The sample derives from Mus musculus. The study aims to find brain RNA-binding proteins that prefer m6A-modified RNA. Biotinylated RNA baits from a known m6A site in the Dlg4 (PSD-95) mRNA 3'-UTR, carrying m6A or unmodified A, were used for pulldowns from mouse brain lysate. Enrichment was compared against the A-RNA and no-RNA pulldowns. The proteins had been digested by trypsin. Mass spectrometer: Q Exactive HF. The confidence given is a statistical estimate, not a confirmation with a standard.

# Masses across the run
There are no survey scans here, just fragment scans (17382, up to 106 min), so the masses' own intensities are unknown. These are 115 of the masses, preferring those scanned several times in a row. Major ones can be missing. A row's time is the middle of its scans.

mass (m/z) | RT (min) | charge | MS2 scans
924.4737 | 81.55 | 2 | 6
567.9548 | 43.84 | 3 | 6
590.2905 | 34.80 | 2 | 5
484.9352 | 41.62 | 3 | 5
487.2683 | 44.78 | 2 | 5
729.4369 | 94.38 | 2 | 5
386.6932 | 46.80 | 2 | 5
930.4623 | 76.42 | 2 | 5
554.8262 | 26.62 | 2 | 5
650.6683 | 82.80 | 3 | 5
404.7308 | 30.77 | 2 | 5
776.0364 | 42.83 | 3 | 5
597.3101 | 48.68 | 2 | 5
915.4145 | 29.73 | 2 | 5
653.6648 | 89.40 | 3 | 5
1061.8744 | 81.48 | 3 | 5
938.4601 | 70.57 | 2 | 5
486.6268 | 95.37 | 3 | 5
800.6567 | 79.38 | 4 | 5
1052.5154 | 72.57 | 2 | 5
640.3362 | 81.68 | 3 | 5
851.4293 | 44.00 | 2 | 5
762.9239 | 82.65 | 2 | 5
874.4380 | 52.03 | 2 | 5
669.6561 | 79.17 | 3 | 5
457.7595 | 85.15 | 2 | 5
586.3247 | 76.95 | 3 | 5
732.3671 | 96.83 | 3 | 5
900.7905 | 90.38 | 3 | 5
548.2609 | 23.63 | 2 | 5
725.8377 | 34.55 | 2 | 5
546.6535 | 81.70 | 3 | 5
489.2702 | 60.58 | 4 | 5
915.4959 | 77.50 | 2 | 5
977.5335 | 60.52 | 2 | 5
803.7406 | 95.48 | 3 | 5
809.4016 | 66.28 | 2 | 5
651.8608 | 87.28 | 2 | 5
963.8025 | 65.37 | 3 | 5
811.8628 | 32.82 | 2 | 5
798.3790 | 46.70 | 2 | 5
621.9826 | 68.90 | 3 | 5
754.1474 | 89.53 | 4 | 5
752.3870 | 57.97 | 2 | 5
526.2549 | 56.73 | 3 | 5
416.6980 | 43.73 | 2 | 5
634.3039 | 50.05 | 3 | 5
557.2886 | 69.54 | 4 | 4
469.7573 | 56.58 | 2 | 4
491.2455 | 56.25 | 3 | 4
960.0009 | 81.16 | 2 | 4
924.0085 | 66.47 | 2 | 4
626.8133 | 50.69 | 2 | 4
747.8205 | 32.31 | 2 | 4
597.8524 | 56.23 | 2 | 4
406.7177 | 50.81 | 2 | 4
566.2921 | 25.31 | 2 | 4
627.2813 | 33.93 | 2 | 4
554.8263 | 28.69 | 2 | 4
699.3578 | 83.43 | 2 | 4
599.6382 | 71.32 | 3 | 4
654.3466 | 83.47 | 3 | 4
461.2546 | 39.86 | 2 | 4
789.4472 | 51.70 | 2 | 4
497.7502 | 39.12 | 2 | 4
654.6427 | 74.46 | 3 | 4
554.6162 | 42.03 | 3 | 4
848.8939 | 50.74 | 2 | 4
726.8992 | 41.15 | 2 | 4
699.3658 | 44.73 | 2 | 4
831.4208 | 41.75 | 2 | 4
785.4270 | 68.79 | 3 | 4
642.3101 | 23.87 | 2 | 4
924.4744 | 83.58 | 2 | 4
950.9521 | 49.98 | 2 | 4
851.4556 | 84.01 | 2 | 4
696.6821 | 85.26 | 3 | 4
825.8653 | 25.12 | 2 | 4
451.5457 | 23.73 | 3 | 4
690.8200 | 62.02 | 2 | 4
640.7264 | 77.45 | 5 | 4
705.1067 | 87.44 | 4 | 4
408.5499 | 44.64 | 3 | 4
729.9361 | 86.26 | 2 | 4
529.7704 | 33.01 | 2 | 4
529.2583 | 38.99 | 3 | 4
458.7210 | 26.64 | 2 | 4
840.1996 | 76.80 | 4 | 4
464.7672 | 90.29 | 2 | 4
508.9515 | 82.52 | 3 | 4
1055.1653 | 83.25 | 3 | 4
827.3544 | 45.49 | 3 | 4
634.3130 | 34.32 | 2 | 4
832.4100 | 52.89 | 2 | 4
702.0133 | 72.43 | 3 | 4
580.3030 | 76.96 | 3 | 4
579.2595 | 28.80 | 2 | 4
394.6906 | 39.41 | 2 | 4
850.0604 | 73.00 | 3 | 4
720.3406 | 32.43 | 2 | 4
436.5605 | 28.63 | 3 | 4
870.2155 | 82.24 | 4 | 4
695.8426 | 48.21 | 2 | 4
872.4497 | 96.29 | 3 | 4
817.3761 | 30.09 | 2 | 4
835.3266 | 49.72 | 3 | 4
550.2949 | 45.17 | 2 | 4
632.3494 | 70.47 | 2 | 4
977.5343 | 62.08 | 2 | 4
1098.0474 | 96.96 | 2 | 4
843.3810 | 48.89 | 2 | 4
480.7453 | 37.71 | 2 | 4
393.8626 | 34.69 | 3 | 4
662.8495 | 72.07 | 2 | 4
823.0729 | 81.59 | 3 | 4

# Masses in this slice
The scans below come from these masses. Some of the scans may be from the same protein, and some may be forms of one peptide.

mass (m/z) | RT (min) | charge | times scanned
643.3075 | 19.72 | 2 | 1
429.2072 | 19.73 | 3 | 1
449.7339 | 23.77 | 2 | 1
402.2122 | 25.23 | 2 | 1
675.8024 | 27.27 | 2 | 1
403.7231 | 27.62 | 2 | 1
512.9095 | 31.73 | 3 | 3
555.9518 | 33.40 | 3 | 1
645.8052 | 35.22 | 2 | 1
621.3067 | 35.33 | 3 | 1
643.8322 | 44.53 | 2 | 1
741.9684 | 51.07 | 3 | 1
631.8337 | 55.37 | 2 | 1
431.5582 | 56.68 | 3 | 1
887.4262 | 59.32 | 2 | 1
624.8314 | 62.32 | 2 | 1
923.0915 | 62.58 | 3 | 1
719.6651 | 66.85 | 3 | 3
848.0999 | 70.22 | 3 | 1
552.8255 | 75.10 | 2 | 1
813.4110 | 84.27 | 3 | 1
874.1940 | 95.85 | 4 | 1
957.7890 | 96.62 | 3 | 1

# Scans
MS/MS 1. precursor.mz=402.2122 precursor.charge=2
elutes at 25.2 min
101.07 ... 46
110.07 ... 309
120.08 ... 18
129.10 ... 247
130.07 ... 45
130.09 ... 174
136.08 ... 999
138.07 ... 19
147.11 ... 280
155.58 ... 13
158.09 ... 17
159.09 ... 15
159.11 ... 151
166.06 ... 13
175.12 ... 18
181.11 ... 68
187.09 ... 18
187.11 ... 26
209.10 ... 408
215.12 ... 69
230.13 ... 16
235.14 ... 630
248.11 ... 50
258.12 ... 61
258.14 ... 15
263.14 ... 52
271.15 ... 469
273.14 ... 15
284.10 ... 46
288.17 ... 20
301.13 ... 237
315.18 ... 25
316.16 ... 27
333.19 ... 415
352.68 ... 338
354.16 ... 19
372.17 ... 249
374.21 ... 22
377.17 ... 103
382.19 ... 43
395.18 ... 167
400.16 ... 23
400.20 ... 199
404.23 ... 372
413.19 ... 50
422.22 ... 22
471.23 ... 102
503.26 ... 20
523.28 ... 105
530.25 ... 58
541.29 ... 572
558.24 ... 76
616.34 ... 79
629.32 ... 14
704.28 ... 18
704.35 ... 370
Ions assigned: no ion series assigned
Shortlist: unassigned

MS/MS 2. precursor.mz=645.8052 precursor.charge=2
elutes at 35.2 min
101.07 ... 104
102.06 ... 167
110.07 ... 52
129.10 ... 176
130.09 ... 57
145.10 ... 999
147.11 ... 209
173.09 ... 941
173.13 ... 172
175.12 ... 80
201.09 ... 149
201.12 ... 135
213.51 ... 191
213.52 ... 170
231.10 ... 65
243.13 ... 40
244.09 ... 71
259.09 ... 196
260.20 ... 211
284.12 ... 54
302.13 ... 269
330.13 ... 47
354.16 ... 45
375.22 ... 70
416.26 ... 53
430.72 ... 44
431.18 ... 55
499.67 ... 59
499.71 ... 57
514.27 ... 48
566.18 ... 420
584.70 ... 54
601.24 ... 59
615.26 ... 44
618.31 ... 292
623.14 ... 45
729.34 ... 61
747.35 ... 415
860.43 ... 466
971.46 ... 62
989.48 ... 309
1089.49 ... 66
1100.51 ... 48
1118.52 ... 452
Ions assigned:
m/z 147.11: y1 +K
m/z 260.20: y2 +L
m/z 375.22: y3 +D
m/z 618.31: y5 +NE
m/z 747.35: y6 +E
m/z 860.43: y7 +L
m/z 430.72: y7++
m/z 989.48: y8 +E
m/z 1118.52: y9 +E
m/z 173.09: b2 +TA
m/z 302.13: b3 +E
m/z 431.18: b4 +E
m/z 129.10: y1-H2O
m/z 130.09: y1-NH3
m/z 729.34: y6-H2O
m/z 971.46: y8-H2O
m/z 1100.51: y9-H2O
m/z 284.12: b3-H2O
m/z 145.10: a2
m/z 201.09: AE internal
m/z 231.10: EE-CO internal
m/z 243.13: EL internal
m/z 244.09: EN internal
m/z 259.09: EE internal
m/z 330.13: AEE internal
m/z 102.06: imm(E)
Shortlist:
1) TAEELENEDLK (0.99)
Source protein: SEC14-like protein 1 (Sec14l1, A8Y5H7)

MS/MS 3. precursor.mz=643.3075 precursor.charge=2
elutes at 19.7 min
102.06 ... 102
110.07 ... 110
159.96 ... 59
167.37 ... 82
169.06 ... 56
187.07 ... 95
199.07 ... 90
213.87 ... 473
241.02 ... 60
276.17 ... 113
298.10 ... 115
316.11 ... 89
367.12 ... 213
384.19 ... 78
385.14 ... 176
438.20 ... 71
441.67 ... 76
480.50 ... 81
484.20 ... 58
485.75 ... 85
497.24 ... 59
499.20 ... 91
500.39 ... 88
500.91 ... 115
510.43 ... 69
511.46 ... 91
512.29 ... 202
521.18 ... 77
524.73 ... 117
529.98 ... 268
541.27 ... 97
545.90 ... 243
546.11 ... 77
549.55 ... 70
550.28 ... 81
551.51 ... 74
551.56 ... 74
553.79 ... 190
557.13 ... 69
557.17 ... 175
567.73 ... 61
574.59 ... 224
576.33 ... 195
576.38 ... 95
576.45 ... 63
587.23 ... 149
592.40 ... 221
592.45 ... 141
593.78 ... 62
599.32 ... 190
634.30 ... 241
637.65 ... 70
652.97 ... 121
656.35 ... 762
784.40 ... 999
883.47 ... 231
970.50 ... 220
Ions assigned:
m/z 276.17: y2 +TR
m/z 512.29: y4 +HV
m/z 599.32: y5 +S
m/z 656.35: y6 +G
m/z 784.40: y7 +Q
m/z 883.47: y8 +V
m/z 970.50: y9 +S
m/z 485.75: y9++
m/z 550.28: y10++ +E
m/z 187.07: b2 +EG
m/z 316.11: b3 +E
m/z 384.19: y7-NH3++
m/z 541.27: y10-H2O++
m/z 169.06: b2-H2O
m/z 298.10: b3-H2O
m/z 385.14: b4-H2O
m/z 484.20: b5-H2O
m/z 102.06: a1
m/z 634.30: precursor-H2O++
m/z 110.07: imm(H)
Shortlist:
1) EGESVQGSHVTR (0.99)
Source protein: SEC14-like protein 1 (Sec14l1, A8Y5H7)

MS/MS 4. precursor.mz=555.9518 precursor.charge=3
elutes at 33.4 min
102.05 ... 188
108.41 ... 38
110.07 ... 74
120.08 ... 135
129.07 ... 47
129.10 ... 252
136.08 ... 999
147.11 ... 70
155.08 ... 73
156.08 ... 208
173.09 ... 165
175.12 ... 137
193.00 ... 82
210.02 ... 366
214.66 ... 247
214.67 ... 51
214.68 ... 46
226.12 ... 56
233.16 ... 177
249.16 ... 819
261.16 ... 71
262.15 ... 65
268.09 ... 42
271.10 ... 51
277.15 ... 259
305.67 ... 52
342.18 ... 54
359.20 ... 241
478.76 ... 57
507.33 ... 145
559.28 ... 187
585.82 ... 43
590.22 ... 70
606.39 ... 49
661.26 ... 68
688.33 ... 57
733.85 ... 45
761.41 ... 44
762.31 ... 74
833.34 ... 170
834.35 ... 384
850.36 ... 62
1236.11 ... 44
Ions assigned:
m/z 175.12: y1 +R
m/z 262.15: y2 +S
m/z 359.20: y3 +P
m/z 559.28: y5 +AE
m/z 688.33: y6 +E
m/z 507.33: b5
m/z 606.39: b6 +V
m/z 342.18: y3-NH3
m/z 102.05: imm(E)
Shortlist:
1) KAPPLVENEEAEPSR (0.90)
Source protein: PDZ domain-containing protein GIPC1 (Gipc1, Q9Z0G0)

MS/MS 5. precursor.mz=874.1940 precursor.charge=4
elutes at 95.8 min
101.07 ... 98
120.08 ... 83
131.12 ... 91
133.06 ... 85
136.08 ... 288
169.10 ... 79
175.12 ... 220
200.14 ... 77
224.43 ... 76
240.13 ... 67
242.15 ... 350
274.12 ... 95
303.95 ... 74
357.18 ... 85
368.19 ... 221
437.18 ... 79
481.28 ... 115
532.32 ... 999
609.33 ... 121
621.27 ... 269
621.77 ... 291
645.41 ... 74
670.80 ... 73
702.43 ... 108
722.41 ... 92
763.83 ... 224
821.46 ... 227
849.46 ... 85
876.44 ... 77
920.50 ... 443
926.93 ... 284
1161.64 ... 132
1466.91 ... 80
Ions assigned:
m/z 175.12: y1 +R
m/z 532.32: y4 +PLF
m/z 645.41: y5 +I
m/z 702.43: y6 +G
m/z 849.46: y7 +M(ox)
m/z 920.50: y8 +A
m/z 1161.64: y10 +QI
m/z 821.46: y15++
m/z 242.15: b2 +LQ
m/z 621.27: b10++
m/z 670.80: b11++ +V
m/z 763.83: b13++ +AD
m/z 926.93: b16++ +VNL
m/z 169.10: PA internal
m/z 240.13: PAA internal
m/z 357.18: QVE internal
m/z 368.19: PAAQ internal
m/z 481.28: PAAQL internal
m/z 609.33: PAAQLQ internal
m/z 101.07: imm(Q)
m/z 120.08: imm(F)
m/z 621.77: b10++ isotope
Shortlist:
1) LQVEHPC(cam)TEM(ox)VADVNLPAAQLQIAM(ox)GIPLFR (0.90)
Source protein: Acetyl-CoA carboxylase 1 (Acaca, Q5SWU9)

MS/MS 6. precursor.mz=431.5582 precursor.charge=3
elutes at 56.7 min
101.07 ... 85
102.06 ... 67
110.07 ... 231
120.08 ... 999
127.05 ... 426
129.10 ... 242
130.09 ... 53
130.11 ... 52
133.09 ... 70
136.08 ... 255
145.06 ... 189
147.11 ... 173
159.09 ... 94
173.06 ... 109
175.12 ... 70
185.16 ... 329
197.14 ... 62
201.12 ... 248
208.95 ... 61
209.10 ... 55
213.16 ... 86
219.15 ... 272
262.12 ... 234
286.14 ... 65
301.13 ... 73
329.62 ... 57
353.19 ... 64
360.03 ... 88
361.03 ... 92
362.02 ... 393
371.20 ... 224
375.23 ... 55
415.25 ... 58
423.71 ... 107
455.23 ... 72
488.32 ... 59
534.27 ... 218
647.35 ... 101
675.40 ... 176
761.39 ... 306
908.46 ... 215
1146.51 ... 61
Ions assigned:
m/z 147.11: y1 +K
m/z 371.20: y3 +HS
m/z 534.27: y4 +Y
m/z 647.35: y5 +I
m/z 761.39: y6 +N
m/z 908.46: y7 +F
m/z 173.06: b2 +GD
m/z 286.14: b3 +I
m/z 129.10: y1-H2O
m/z 130.09: y1-NH3
m/z 353.19: y3-H2O
m/z 145.06: a2
m/z 185.16: IV-CO internal
m/z 213.16: IV internal
m/z 262.12: FN internal
m/z 301.13: YH internal
m/z 110.07: imm(H)
m/z 120.08: imm(F)
m/z 136.08: imm(Y)
Shortlist:
1) GDIVFNIYHSK (0.99)
Source protein: SEC14-like protein 1 (Sec14l1, A8Y5H7)

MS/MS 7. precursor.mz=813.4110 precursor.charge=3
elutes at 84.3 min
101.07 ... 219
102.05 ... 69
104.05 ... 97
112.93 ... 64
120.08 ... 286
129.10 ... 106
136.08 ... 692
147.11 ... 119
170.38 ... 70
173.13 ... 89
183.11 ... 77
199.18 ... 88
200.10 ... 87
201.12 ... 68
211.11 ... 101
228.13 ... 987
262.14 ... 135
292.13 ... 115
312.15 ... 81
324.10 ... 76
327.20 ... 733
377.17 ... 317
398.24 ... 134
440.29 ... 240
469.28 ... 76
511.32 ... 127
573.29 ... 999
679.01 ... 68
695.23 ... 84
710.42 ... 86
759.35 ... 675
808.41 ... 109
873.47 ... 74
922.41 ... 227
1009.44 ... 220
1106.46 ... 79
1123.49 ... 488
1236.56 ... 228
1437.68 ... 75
Ions assigned: no ion series assigned
Shortlist: not identified

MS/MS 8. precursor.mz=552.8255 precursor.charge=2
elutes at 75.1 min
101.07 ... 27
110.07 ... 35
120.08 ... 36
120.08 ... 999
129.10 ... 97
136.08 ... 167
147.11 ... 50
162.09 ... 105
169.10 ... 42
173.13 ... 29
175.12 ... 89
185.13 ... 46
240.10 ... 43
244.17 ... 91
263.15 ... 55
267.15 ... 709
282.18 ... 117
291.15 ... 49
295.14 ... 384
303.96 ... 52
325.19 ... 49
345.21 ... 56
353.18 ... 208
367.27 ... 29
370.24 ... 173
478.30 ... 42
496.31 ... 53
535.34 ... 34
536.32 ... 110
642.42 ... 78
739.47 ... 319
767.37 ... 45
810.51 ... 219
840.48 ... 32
Ions assigned:
m/z 147.11: y1 +K
m/z 244.17: y2 +P
m/z 345.21: y3 +T
m/z 642.42: y6 +AIL
m/z 739.47: y7 +P
m/z 370.24: y7++
m/z 810.51: y8 +A
m/z 295.14: b2 +FF
m/z 129.10: y1-H2O
m/z 267.15: a2
m/z 169.10: AP internal
m/z 185.13: AI internal
m/z 282.18: PAI internal
m/z 496.31: PAILT internal
m/z 120.08: imm(F)
Shortlist:
1) FFAPAILTPK (0.99)
Source protein: RasGAP-activating-like protein 1 (Rasal1, Q9Z268)

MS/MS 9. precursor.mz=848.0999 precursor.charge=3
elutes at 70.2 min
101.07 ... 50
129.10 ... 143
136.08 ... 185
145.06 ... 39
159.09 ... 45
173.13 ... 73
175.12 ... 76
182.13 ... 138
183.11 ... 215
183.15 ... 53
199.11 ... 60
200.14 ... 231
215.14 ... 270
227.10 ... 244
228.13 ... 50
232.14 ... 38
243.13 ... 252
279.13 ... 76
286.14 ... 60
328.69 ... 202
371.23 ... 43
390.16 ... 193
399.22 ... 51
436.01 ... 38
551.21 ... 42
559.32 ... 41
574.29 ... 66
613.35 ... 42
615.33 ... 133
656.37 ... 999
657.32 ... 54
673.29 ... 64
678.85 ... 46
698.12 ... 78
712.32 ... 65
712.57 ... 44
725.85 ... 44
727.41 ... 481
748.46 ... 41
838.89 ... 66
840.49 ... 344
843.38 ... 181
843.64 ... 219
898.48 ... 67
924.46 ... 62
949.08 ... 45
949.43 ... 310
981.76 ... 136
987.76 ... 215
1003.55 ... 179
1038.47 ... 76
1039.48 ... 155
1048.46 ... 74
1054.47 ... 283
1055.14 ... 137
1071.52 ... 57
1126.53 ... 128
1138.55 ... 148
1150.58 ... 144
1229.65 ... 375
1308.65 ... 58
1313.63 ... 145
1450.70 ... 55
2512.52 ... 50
Ions assigned:
m/z 175.12: y1 +R
m/z 232.14: y2 +G
m/z 559.32: y5 +EVV
m/z 656.37: y6 +P
m/z 328.69: y6++
m/z 727.41: y7 +A
m/z 840.49: y8 +L
m/z 1003.55: y9 +Y
m/z 1229.65: y11 +PE
m/z 615.33: y11++
m/z 1150.58: y21++
m/z 243.13: b2 +LE
m/z 898.48: b8
m/z 1313.63: b12
m/z 657.32: b12++
m/z 843.38: b15-NH3++
m/z 215.14: a2
m/z 199.11: TP internal
m/z 227.10: EP internal
m/z 286.14: N(deam)GL internal
m/z 371.23: IKE internal
m/z 390.16: PEY internal
m/z 399.22: N(deam)GLI internal
m/z 574.29: PEYLA internal
m/z 136.08: imm(Y)
Shortlist:
1) LEN(deam)GLIKEPC(cam)GTPEYLAPEVVGR (0.85)
Source protein: CaM kinase-like vesicle-associated protein (Camkv, Q3UHL1)

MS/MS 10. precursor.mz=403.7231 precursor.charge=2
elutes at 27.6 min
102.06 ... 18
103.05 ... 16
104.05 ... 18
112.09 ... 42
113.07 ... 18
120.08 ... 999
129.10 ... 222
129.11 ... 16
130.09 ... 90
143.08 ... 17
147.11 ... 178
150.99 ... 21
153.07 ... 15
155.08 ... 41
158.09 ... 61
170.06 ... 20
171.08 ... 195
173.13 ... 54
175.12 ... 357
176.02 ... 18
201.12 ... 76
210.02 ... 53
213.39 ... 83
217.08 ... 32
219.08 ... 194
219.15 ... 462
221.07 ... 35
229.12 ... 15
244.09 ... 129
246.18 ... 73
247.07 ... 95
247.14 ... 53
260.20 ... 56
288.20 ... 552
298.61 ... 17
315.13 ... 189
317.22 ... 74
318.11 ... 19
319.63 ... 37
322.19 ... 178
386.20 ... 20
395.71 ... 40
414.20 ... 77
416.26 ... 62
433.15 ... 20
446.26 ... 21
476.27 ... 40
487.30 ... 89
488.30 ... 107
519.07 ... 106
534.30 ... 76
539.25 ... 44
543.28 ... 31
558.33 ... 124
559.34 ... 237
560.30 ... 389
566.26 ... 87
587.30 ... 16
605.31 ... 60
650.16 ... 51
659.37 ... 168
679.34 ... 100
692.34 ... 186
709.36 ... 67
Ions assigned:
m/z 147.11: y1 +K
m/z 246.18: y2 +V
m/z 317.22: y3 +A
m/z 446.26: y4 +E
m/z 560.30: y5 +N
m/z 659.37: y6 +V
m/z 247.14: b2 +FV
m/z 129.10: y1-H2O
m/z 130.09: y1-NH3
m/z 543.28: y5-NH3
m/z 219.15: a2
m/z 315.13: NEA internal
m/z 414.20: VNEA internal
m/z 102.06: imm(E)
m/z 120.08: imm(F)
Shortlist:
1) FVNEAVK (0.99)
Source protein: Rho guanine nucleotide exchange factor 11 (Arhgef11, Q68FM7)
Probably co-isolated: DMAAAAVR, 2+, precursor 402.70. Ions: y1 175.12, b2 247.07, b3 318.11, y4 416.26, y5 487.30, y6 558.33

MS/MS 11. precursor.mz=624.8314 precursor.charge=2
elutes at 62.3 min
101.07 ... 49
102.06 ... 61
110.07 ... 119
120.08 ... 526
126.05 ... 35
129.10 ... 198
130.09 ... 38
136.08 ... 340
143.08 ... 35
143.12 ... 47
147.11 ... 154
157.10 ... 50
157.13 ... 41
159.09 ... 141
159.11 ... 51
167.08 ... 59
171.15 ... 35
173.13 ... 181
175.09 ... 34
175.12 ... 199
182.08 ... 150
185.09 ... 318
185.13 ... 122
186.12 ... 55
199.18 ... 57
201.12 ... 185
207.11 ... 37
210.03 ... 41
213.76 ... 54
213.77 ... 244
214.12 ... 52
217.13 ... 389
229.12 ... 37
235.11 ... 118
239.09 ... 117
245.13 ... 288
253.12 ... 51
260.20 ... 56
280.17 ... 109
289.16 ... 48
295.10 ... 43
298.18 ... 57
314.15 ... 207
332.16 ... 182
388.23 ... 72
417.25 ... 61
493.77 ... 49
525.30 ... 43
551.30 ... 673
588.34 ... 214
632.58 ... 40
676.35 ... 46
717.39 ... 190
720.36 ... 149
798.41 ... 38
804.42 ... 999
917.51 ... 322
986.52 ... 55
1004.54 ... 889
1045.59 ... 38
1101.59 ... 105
Ions assigned:
m/z 175.12: y1 +R
m/z 289.16: y2 +N
m/z 388.23: y3 +V
m/z 588.34: y5 +SL
m/z 717.39: y6 +E
m/z 804.42: y7 +S
m/z 917.51: y8 +I
m/z 1004.54: y9 +S
m/z 1101.59: y10 +P
m/z 551.30: y10++
m/z 245.13: b2 +FP
m/z 332.16: b3 +S
m/z 986.52: y9-H2O
m/z 493.77: y9-H2O++
m/z 314.15: b3-H2O
m/z 217.13: a2
m/z 157.10: PS-CO internal
m/z 167.08: PS-H2O internal
m/z 173.13: SI-CO internal
m/z 185.09: PS internal
m/z 186.12: VN-CO internal
m/z 201.12: SI internal
m/z 214.12: VN internal
m/z 280.17: PSI-H2O internal
m/z 298.18: PSI internal
m/z 102.06: imm(E)
m/z 120.08: imm(F)
Shortlist:
1) FPSISESLVNR (0.99)
Source protein: Rho guanine nucleotide exchange factor 11 (Arhgef11, Q68FM7)

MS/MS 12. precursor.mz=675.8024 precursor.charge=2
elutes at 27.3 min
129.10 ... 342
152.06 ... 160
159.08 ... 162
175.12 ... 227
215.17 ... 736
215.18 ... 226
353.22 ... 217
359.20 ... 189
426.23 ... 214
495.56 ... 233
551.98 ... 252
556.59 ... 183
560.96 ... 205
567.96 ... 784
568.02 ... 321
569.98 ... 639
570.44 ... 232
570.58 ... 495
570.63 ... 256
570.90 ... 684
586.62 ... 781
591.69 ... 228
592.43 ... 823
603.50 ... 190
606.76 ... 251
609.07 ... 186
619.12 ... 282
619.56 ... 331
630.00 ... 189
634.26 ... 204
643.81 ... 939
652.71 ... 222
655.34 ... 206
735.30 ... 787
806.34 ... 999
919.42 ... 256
Ions assigned:
m/z 175.12: y1 +R
m/z 359.20: y3 +SP
m/z 634.26: y5 +C(cam)D
m/z 735.30: y6 +T
m/z 806.34: y7 +A
m/z 919.42: y8 +I
m/z 159.08: b2 +TG
Shortlist:
1) TGTGDIATC(cam)DSPR (0.99)
Source protein: Rho guanine nucleotide exchange factor 12 (Arhgef12, Q8R4H2)

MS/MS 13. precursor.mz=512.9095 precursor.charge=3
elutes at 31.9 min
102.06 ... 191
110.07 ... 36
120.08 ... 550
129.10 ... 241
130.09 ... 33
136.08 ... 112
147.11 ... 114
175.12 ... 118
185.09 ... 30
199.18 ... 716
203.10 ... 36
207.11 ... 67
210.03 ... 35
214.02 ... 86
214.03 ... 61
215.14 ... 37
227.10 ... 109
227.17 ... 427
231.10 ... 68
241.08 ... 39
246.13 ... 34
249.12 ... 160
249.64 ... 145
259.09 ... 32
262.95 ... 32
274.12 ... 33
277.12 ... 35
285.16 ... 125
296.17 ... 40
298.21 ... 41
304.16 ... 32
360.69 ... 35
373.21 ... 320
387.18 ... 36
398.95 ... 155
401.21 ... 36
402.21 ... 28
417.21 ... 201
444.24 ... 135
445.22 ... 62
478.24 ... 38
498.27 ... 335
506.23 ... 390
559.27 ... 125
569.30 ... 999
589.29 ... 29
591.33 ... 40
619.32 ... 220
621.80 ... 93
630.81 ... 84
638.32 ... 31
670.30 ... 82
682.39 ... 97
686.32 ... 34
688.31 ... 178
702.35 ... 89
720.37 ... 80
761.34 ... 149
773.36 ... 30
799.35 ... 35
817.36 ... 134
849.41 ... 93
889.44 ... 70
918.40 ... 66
Ions assigned:
m/z 147.11: y1 +K
m/z 373.21: y3 +PE
m/z 444.24: y4 +A
m/z 559.27: y5 +D
m/z 688.31: y6 +E
m/z 817.36: y7 +E
m/z 918.40: y8 +T
m/z 506.23: b4
m/z 619.32: b5 +I
m/z 720.37: b6 +T
m/z 360.69: b6++
m/z 849.41: b7 +E
m/z 129.10: y1-H2O
m/z 130.09: y1-NH3
m/z 670.30: y6-H2O
m/z 799.35: y7-H2O
m/z 702.35: b6-H2O
m/z 478.24: a4
m/z 591.33: a5
m/z 102.06: imm(E)
m/z 136.08: imm(Y)
Shortlist:
1) GRYEITEEDAPEK (0.99)
Source protein: Phosphorylated adapter RNA export protein (Phax, Q9JJT9)

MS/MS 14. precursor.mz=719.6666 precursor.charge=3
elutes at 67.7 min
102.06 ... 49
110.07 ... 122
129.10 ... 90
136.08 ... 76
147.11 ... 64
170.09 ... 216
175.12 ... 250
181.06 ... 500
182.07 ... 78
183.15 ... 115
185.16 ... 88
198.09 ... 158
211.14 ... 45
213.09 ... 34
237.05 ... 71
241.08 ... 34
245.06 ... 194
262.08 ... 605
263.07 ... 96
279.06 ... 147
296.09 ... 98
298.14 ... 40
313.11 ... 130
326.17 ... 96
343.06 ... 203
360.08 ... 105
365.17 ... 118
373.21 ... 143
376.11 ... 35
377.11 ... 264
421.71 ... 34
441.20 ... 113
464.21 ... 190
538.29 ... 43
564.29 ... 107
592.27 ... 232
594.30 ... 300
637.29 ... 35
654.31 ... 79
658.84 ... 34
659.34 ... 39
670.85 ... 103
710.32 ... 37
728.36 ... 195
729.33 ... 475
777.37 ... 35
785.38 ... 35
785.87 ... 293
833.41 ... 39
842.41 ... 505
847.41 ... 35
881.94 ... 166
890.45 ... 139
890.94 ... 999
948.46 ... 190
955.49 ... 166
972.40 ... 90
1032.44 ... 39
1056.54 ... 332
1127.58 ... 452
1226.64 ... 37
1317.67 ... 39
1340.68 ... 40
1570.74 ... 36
Ions assigned: no ion series assigned
Shortlist: none found

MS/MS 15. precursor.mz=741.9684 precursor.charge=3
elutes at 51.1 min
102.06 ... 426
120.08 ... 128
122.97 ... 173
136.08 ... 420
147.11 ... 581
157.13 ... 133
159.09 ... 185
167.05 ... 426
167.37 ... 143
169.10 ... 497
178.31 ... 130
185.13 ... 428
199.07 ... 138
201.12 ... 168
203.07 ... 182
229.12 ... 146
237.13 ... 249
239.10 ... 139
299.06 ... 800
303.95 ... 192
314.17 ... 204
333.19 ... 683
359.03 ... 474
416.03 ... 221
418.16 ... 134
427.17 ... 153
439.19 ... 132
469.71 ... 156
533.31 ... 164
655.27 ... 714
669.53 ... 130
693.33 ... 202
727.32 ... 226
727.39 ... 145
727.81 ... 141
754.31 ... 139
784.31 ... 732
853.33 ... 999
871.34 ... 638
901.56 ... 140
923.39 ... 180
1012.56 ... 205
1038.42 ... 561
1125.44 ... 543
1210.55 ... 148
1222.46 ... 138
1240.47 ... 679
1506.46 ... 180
Ions assigned:
m/z 147.11: y1 +K
m/z 333.19: y2 +W
m/z 533.31: y4 +SL
m/z 693.33: y5 +C(cam)
m/z 923.39: y7 +DD
m/z 1038.42: y8 +D
m/z 1125.44: y9 +S
m/z 1240.47: y10 +D
m/z 237.13: b2 +HV
m/z 439.19: b4 +DS
m/z 655.27: b6 +SE
m/z 784.31: b7 +E
m/z 871.34: b8 +S
m/z 1222.46: y10-H2O
m/z 853.33: b8-H2O
m/z 427.17: b8-H2O++
m/z 201.12: SL internal
m/z 203.07: DS internal
m/z 229.12: LD internal
m/z 102.06: imm(E)
m/z 159.09: imm(W)
Shortlist:
1) HVDSSEESLDSDDDC(cam)SLWK (0.99)
Source protein: Phosphorylated adapter RNA export protein (Phax, Q9JJT9)

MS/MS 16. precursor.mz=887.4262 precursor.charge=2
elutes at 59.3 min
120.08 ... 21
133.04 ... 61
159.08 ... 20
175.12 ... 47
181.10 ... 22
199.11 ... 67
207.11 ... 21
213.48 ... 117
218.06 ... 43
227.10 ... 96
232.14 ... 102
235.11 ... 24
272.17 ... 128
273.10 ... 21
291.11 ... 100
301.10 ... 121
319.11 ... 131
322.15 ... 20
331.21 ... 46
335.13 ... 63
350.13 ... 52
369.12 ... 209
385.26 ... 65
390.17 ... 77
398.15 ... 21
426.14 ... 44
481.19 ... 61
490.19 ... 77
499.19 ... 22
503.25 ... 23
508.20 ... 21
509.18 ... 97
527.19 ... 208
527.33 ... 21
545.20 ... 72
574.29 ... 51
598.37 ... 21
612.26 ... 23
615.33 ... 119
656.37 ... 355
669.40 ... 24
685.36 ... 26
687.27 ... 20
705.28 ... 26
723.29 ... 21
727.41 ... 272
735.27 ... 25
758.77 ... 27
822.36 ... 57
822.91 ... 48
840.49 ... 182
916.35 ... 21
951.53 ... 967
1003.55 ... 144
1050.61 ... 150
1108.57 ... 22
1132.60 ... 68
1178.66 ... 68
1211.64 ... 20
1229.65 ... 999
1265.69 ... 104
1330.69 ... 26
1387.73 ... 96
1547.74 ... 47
Relative to scan 9, the neutral mass is about 768.44 Da lighter. Recurring here: that scan's y1, y2, y6, y7, y8, y9, y11 and y11++. Moved by the same mass: scan 9's b12 to 545.20 (b5 here).
Ions assigned:
m/z 175.12: y1 +R
m/z 232.14: y2 +G
m/z 331.21: y3 +V
m/z 656.37: y6 +PEV
m/z 727.41: y7 +A
m/z 840.49: y8 +L
m/z 1003.55: y9 +Y
m/z 1132.60: y10 +E
m/z 1229.65: y11 +P
m/z 615.33: y11++
m/z 1330.69: y12 +T
m/z 1387.73: y13 +G
m/z 1547.74: y14 +C(cam)
m/z 822.91: y15++ +P
m/z 227.10: b2 +EP
m/z 545.20: b5 +C(cam)GT
m/z 1211.64: y11-H2O
m/z 685.36: y13-H2O++
m/z 369.12: b3-H2O
m/z 426.14: b4-H2O
m/z 527.19: b5-H2O
m/z 916.35: b8-H2O
m/z 199.11: a2
m/z 159.08: GT internal
m/z 218.06: C(cam)G internal
m/z 301.10: C(cam)GT-H2O internal
m/z 319.11: C(cam)GT internal
m/z 390.17: PEY internal
m/z 503.25: PEYL internal
m/z 574.29: PEYLA internal
m/z 133.04: imm(C(cam))
Shortlist:
1) EPC(cam)GTPEYLAPEVVGR (0.99)
Source protein: CaM kinase-like vesicle-associated protein (Camkv, Q3UHL1)
Probably co-isolated: SFDSASQVPNAAAAAIPR, 2+, precursor 886.95. Ions: b2 235.11, y2 272.17, b3 350.13, y3 385.26, b5 508.20, y5 527.33, y6 598.37, y7 669.40, b7 723.29, b8 822.36, y10 951.53, y11 1050.61, y12 1178.66, y13 1265.69

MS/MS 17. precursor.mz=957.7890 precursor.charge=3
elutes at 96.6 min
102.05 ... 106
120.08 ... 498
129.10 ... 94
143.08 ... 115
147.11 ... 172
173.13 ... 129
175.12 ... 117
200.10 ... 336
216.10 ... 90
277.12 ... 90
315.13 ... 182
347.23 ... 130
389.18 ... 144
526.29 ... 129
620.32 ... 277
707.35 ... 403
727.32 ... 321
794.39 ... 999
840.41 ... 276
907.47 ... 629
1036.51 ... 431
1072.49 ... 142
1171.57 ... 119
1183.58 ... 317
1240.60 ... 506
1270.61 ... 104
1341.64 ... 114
Ions assigned:
m/z 147.11: y1 +K
m/z 1183.58: y11
m/z 727.32: b7
m/z 840.41: b8 +L
m/z 794.39: b14++
m/z 129.10: y1-H2O
m/z 102.05: imm(E)
m/z 120.08: imm(F)
Shortlist:
1) AVSTC(cam)AHLFWSGRNTDKNGEELHGGK (0.60)
Source protein: Vacuolar protein sorting-associated protein 35 (Vps35, Q9EQH3), if the peptide is right

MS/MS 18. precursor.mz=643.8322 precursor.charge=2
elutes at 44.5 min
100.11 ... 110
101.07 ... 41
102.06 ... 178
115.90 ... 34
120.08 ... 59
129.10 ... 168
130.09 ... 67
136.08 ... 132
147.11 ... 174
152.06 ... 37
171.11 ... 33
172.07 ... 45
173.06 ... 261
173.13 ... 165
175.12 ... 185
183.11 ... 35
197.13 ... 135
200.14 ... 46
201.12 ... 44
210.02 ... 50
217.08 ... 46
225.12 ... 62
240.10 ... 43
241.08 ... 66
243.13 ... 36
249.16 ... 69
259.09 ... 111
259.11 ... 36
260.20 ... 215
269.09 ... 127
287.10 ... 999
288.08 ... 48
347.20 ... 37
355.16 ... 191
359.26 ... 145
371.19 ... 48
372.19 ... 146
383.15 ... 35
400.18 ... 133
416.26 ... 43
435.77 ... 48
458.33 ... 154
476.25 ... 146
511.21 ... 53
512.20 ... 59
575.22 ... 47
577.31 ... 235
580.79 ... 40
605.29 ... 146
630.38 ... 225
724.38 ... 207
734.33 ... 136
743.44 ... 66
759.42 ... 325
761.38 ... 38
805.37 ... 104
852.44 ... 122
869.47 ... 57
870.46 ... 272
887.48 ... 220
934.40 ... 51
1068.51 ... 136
Ions assigned:
m/z 147.11: y1 +K
m/z 260.20: y2 +L
m/z 359.26: y3 +V
m/z 458.33: y4 +V
m/z 630.38: y6 +GD
m/z 759.42: y7 +E
m/z 887.48: y8 +Q
m/z 173.06: b2 +DG
m/z 287.10: b3 +N
m/z 400.18: b4 +I
m/z 129.10: y1-H2O
m/z 130.09: y1-NH3
m/z 869.47: y8-H2O
m/z 870.46: y8-NH3
m/z 269.09: b3-H2O
m/z 383.15: b4-NH3
m/z 511.21: b5-NH3
m/z 259.11: a3
m/z 372.19: a4
m/z 172.07: GN internal
m/z 371.19: IQE internal
m/z 101.07: imm(Q)
m/z 102.06: imm(E)
Shortlist:
1) DGNIQEGDVVLK (0.99)
Source protein: Tight junction protein 1 (Tjp1, P39447)

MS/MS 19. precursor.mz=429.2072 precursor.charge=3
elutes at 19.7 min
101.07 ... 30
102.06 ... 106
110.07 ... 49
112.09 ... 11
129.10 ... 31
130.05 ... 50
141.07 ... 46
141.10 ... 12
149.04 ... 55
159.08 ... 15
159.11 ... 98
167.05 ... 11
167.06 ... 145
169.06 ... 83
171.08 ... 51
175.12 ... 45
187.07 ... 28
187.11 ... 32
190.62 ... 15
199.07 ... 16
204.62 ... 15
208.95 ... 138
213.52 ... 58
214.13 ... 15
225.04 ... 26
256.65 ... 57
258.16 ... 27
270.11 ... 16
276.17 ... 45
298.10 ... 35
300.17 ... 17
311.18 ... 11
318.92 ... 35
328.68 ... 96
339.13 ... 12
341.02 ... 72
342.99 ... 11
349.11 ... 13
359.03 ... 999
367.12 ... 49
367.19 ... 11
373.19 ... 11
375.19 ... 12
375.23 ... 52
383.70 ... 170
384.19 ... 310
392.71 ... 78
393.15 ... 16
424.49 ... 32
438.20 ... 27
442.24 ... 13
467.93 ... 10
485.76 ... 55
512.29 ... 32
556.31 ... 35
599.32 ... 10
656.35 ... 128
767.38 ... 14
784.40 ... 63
The same neutral mass as scan 3, in a different charge state and at about the same time. Shared peaks include scan 3's b2, y2, y4, y5, y6, y7 and y9++.
Ions assigned:
m/z 175.12: y1 +R
m/z 276.17: y2 +T
m/z 375.23: y3 +V
m/z 512.29: y4 +H
m/z 256.65: y4++
m/z 599.32: y5 +S
m/z 300.17: y5++
m/z 656.35: y6 +G
m/z 328.68: y6++
m/z 784.40: y7 +Q
m/z 392.71: y7++
m/z 442.24: y8++ +V
m/z 485.76: y9++ +S
m/z 187.07: b2 +EG
m/z 258.16: y2-H2O
m/z 767.38: y7-NH3
m/z 383.70: y7-H2O++
m/z 384.19: y7-NH3++
m/z 169.06: b2-H2O
m/z 298.10: b3-H2O
m/z 102.06: a1
m/z 159.08: a2
m/z 159.11: SV-CO internal
m/z 187.11: SV internal
m/z 101.07: imm(Q)
m/z 110.07: imm(H)
m/z 112.09: imm(R-NH3)
Shortlist:
1) EGESVQGSHVTR (0.99)
Source protein: SEC14-like protein 1 (Sec14l1, A8Y5H7)

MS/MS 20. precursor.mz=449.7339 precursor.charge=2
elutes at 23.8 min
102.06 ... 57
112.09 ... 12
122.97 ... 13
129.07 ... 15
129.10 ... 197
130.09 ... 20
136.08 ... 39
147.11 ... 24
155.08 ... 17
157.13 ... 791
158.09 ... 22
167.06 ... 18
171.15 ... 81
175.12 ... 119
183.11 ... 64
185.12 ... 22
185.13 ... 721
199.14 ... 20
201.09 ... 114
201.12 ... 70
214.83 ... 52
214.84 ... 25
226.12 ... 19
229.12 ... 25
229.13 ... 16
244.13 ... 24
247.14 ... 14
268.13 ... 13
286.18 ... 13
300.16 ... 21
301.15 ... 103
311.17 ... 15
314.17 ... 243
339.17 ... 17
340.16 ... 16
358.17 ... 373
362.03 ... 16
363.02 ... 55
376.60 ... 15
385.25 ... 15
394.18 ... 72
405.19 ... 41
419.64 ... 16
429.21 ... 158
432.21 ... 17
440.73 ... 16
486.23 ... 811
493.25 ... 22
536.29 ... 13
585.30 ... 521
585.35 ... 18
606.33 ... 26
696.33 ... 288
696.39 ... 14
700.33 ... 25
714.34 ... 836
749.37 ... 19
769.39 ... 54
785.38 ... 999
Ions assigned:
m/z 175.12: y1 +R
m/z 585.30: y5
m/z 714.34: y6 +E
m/z 785.38: y7 +A
m/z 185.13: b2 +IA
m/z 314.17: b3 +E
m/z 158.09: y1-NH3
m/z 696.33: y6-H2O
m/z 157.13: a2
m/z 286.18: a3
m/z 440.73: precursor-H2O++
m/z 201.09: AE internal
m/z 102.06: imm(E)
m/z 112.09: imm(R-NH3)
Shortlist:
1) IAEEPSPR (0.98)
Source protein: SH3 domain-binding protein 2 (Sh3bp2, Q06649)

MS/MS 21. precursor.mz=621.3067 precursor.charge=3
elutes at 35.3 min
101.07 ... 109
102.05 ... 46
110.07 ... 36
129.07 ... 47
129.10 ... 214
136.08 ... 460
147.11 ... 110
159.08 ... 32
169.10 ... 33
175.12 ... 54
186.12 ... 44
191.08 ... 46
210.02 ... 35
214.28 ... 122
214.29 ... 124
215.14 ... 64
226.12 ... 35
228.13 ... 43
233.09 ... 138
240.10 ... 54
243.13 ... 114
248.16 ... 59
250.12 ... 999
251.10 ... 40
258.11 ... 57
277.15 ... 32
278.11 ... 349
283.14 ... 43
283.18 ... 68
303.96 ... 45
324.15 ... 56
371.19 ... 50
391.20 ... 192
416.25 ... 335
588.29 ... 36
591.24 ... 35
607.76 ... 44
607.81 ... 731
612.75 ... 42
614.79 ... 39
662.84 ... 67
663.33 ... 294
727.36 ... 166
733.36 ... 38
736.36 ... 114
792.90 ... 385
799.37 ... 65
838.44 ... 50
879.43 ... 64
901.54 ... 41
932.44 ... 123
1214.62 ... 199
Ions assigned:
m/z 147.11: y1 +K
m/z 248.16: y2 +T
m/z 416.25: y4 +PA
m/z 932.44: y8
m/z 1214.62: y11 +PGK
m/z 607.81: y11++
m/z 736.36: y13++ +EQ
m/z 792.90: y14++ +L
m/z 278.11: b2 +NY
m/z 391.20: b3 +L
m/z 129.10: y1-H2O
m/z 662.84: y12-H2O++
m/z 663.33: y12-NH3++
m/z 799.37: b14-NH3++
m/z 250.12: a2
m/z 169.10: PA internal
m/z 186.12: GK internal
m/z 215.14: LE-CO internal
m/z 226.12: QP internal
m/z 228.13: VQ internal
m/z 240.10: EQ-H2O internal
m/z 243.13: LE internal
m/z 258.11: EQ internal
m/z 277.15: YL internal
m/z 283.14: QPG internal
m/z 283.18: PGK internal
m/z 371.19: LEQ internal
m/z 101.07: imm(Q)
m/z 102.05: imm(E)
m/z 136.08: imm(Y)
Shortlist:
1) NYLEQPGKEC(cam)VQPATK (0.90)
Source protein: Sarcoplasmic/endoplasmic reticulum calcium ATPase 2 (Atp2a2, O55143)

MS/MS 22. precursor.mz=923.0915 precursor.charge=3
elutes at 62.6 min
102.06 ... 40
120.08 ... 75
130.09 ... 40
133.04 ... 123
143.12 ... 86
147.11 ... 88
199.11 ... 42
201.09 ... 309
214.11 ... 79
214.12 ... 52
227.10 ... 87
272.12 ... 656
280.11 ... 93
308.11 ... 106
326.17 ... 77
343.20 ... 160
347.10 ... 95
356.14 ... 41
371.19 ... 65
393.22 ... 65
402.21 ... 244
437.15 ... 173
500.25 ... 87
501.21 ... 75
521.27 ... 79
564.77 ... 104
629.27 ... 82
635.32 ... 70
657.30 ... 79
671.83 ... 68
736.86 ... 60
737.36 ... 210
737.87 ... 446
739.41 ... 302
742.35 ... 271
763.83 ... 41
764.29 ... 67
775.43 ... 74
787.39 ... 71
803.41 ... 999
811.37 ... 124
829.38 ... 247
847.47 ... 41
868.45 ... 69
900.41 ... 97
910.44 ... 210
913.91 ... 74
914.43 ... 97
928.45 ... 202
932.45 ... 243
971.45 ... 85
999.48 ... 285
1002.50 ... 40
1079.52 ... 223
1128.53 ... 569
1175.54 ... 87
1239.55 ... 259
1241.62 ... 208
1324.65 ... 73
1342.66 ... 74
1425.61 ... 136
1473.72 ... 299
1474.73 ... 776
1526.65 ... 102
Ions assigned: no ion series assigned
Shortlist: no peptide assigned

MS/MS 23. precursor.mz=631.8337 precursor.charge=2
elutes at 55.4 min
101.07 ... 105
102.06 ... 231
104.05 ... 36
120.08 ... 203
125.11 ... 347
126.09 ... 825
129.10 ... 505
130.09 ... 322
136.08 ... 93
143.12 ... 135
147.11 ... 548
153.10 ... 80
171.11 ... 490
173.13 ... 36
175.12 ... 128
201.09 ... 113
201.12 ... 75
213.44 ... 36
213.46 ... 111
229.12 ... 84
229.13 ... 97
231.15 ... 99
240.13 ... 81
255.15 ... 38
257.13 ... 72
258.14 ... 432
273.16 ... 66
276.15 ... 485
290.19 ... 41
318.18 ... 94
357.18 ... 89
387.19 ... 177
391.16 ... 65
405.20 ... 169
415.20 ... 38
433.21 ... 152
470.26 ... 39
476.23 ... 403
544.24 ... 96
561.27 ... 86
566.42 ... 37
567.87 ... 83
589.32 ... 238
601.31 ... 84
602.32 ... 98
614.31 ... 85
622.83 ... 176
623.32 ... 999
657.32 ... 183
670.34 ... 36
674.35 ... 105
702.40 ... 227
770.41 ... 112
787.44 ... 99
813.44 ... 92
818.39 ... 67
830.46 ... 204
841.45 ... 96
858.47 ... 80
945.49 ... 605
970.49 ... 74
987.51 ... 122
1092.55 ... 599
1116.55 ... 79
Ions assigned:
m/z 147.11: y1 +K
m/z 276.15: y2 +E
m/z 405.20: y3 +E
m/z 476.23: y4 +A
m/z 589.32: y5 +I
m/z 702.40: y6 +L
m/z 561.27: b5
m/z 674.35: b6 +L
m/z 787.44: b7 +I
m/z 858.47: b8 +A
m/z 987.51: b9 +E
m/z 1116.55: b10 +E
m/z 129.10: y1-H2O
m/z 130.09: y1-NH3
m/z 258.14: y2-H2O
m/z 387.19: y3-H2O
m/z 544.24: b5-NH3
m/z 657.32: b6-NH3
m/z 770.41: b7-NH3
m/z 841.45: b8-NH3
m/z 970.49: b9-NH3
m/z 622.83: precursor-H2O++
m/z 623.32: precursor-NH3++
m/z 173.13: SL-CO internal
m/z 201.09: AE internal
m/z 201.12: SL internal
m/z 102.06: imm(E)
Shortlist:
1) STRESLIAEEK (0.99)
Source protein: Phospholipid phosphatase-related protein type 1 (Plppr1, Q8BFZ2)

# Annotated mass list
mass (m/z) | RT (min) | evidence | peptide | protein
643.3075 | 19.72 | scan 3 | EGESVQGSHVTR | Sec14l1
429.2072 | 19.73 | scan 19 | EGESVQGSHVTR | Sec14l1
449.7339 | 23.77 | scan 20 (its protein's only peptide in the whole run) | IAEEPSPR | Sh3bp2 (rests on one peptide)
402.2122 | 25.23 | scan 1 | not assigned | -
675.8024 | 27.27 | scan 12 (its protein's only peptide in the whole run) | TGTGDIATC(cam)DSPR | Arhgef12 (rests on one peptide)
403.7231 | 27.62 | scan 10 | FVNEAVK | Arhgef11
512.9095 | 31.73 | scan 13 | GRYEITEEDAPEK | Phax
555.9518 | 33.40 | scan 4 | KAPPLVENEEAEPSR | Gipc1
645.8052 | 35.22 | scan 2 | TAEELENEDLK | Sec14l1
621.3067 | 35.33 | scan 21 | NYLEQPGKEC(cam)VQPATK | Atp2a2
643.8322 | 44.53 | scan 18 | DGNIQEGDVVLK | Tjp1
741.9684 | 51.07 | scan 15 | HVDSSEESLDSDDDC(cam)SLWK | Phax
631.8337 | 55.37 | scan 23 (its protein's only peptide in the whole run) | STRESLIAEEK | Plppr1 (rests on one peptide)
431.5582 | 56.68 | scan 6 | GDIVFNIYHSK | Sec14l1
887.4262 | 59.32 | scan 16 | EPC(cam)GTPEYLAPEVVGR | Camkv
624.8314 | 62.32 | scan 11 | FPSISESLVNR | Arhgef11
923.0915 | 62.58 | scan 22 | not assigned | -
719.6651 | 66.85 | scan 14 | not assigned | -
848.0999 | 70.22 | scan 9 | LEN(deam)GLIKEPC(cam)GTPEYLAPEVVGR | Camkv
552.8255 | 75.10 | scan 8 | FFAPAILTPK | Rasal1
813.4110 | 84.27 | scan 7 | not assigned | -
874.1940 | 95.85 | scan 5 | LQVEHPC(cam)TEM(ox)VADVNLPAAQLQIAM(ox)GIPLFR | Acaca
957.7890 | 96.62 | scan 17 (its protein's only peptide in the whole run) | AVSTC(cam)AHLFWSGRNTDKNGEELHGGK (uncertain) | Vps35, if the peptide is right (rests on one peptide)

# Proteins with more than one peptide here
- Scans 2, 3, 6 and 19: 3 peptides of SEC14-like protein 1 (Sec14l1, A8Y5H7). These scans cover residues 508-518, 558-568 and 616-627 of its 715 residues.
- Scans 9 and 16: 2 peptides of CaM kinase-like vesicle-associated protein (Camkv, Q3UHL1). These scans cover residues 172-194 of its 512 residues.
- Scans 10 and 11: 2 peptides of Rho guanine nucleotide exchange factor 11 (Arhgef11, Q68FM7). These scans cover residues 270-280 and 949-955 of its 1552 residues.
- Scans 13 and 15: 2 peptides of Phosphorylated adapter RNA export protein (Phax, Q9JJT9). These scans cover residues 53-71 and 208-220 of its 385 residues.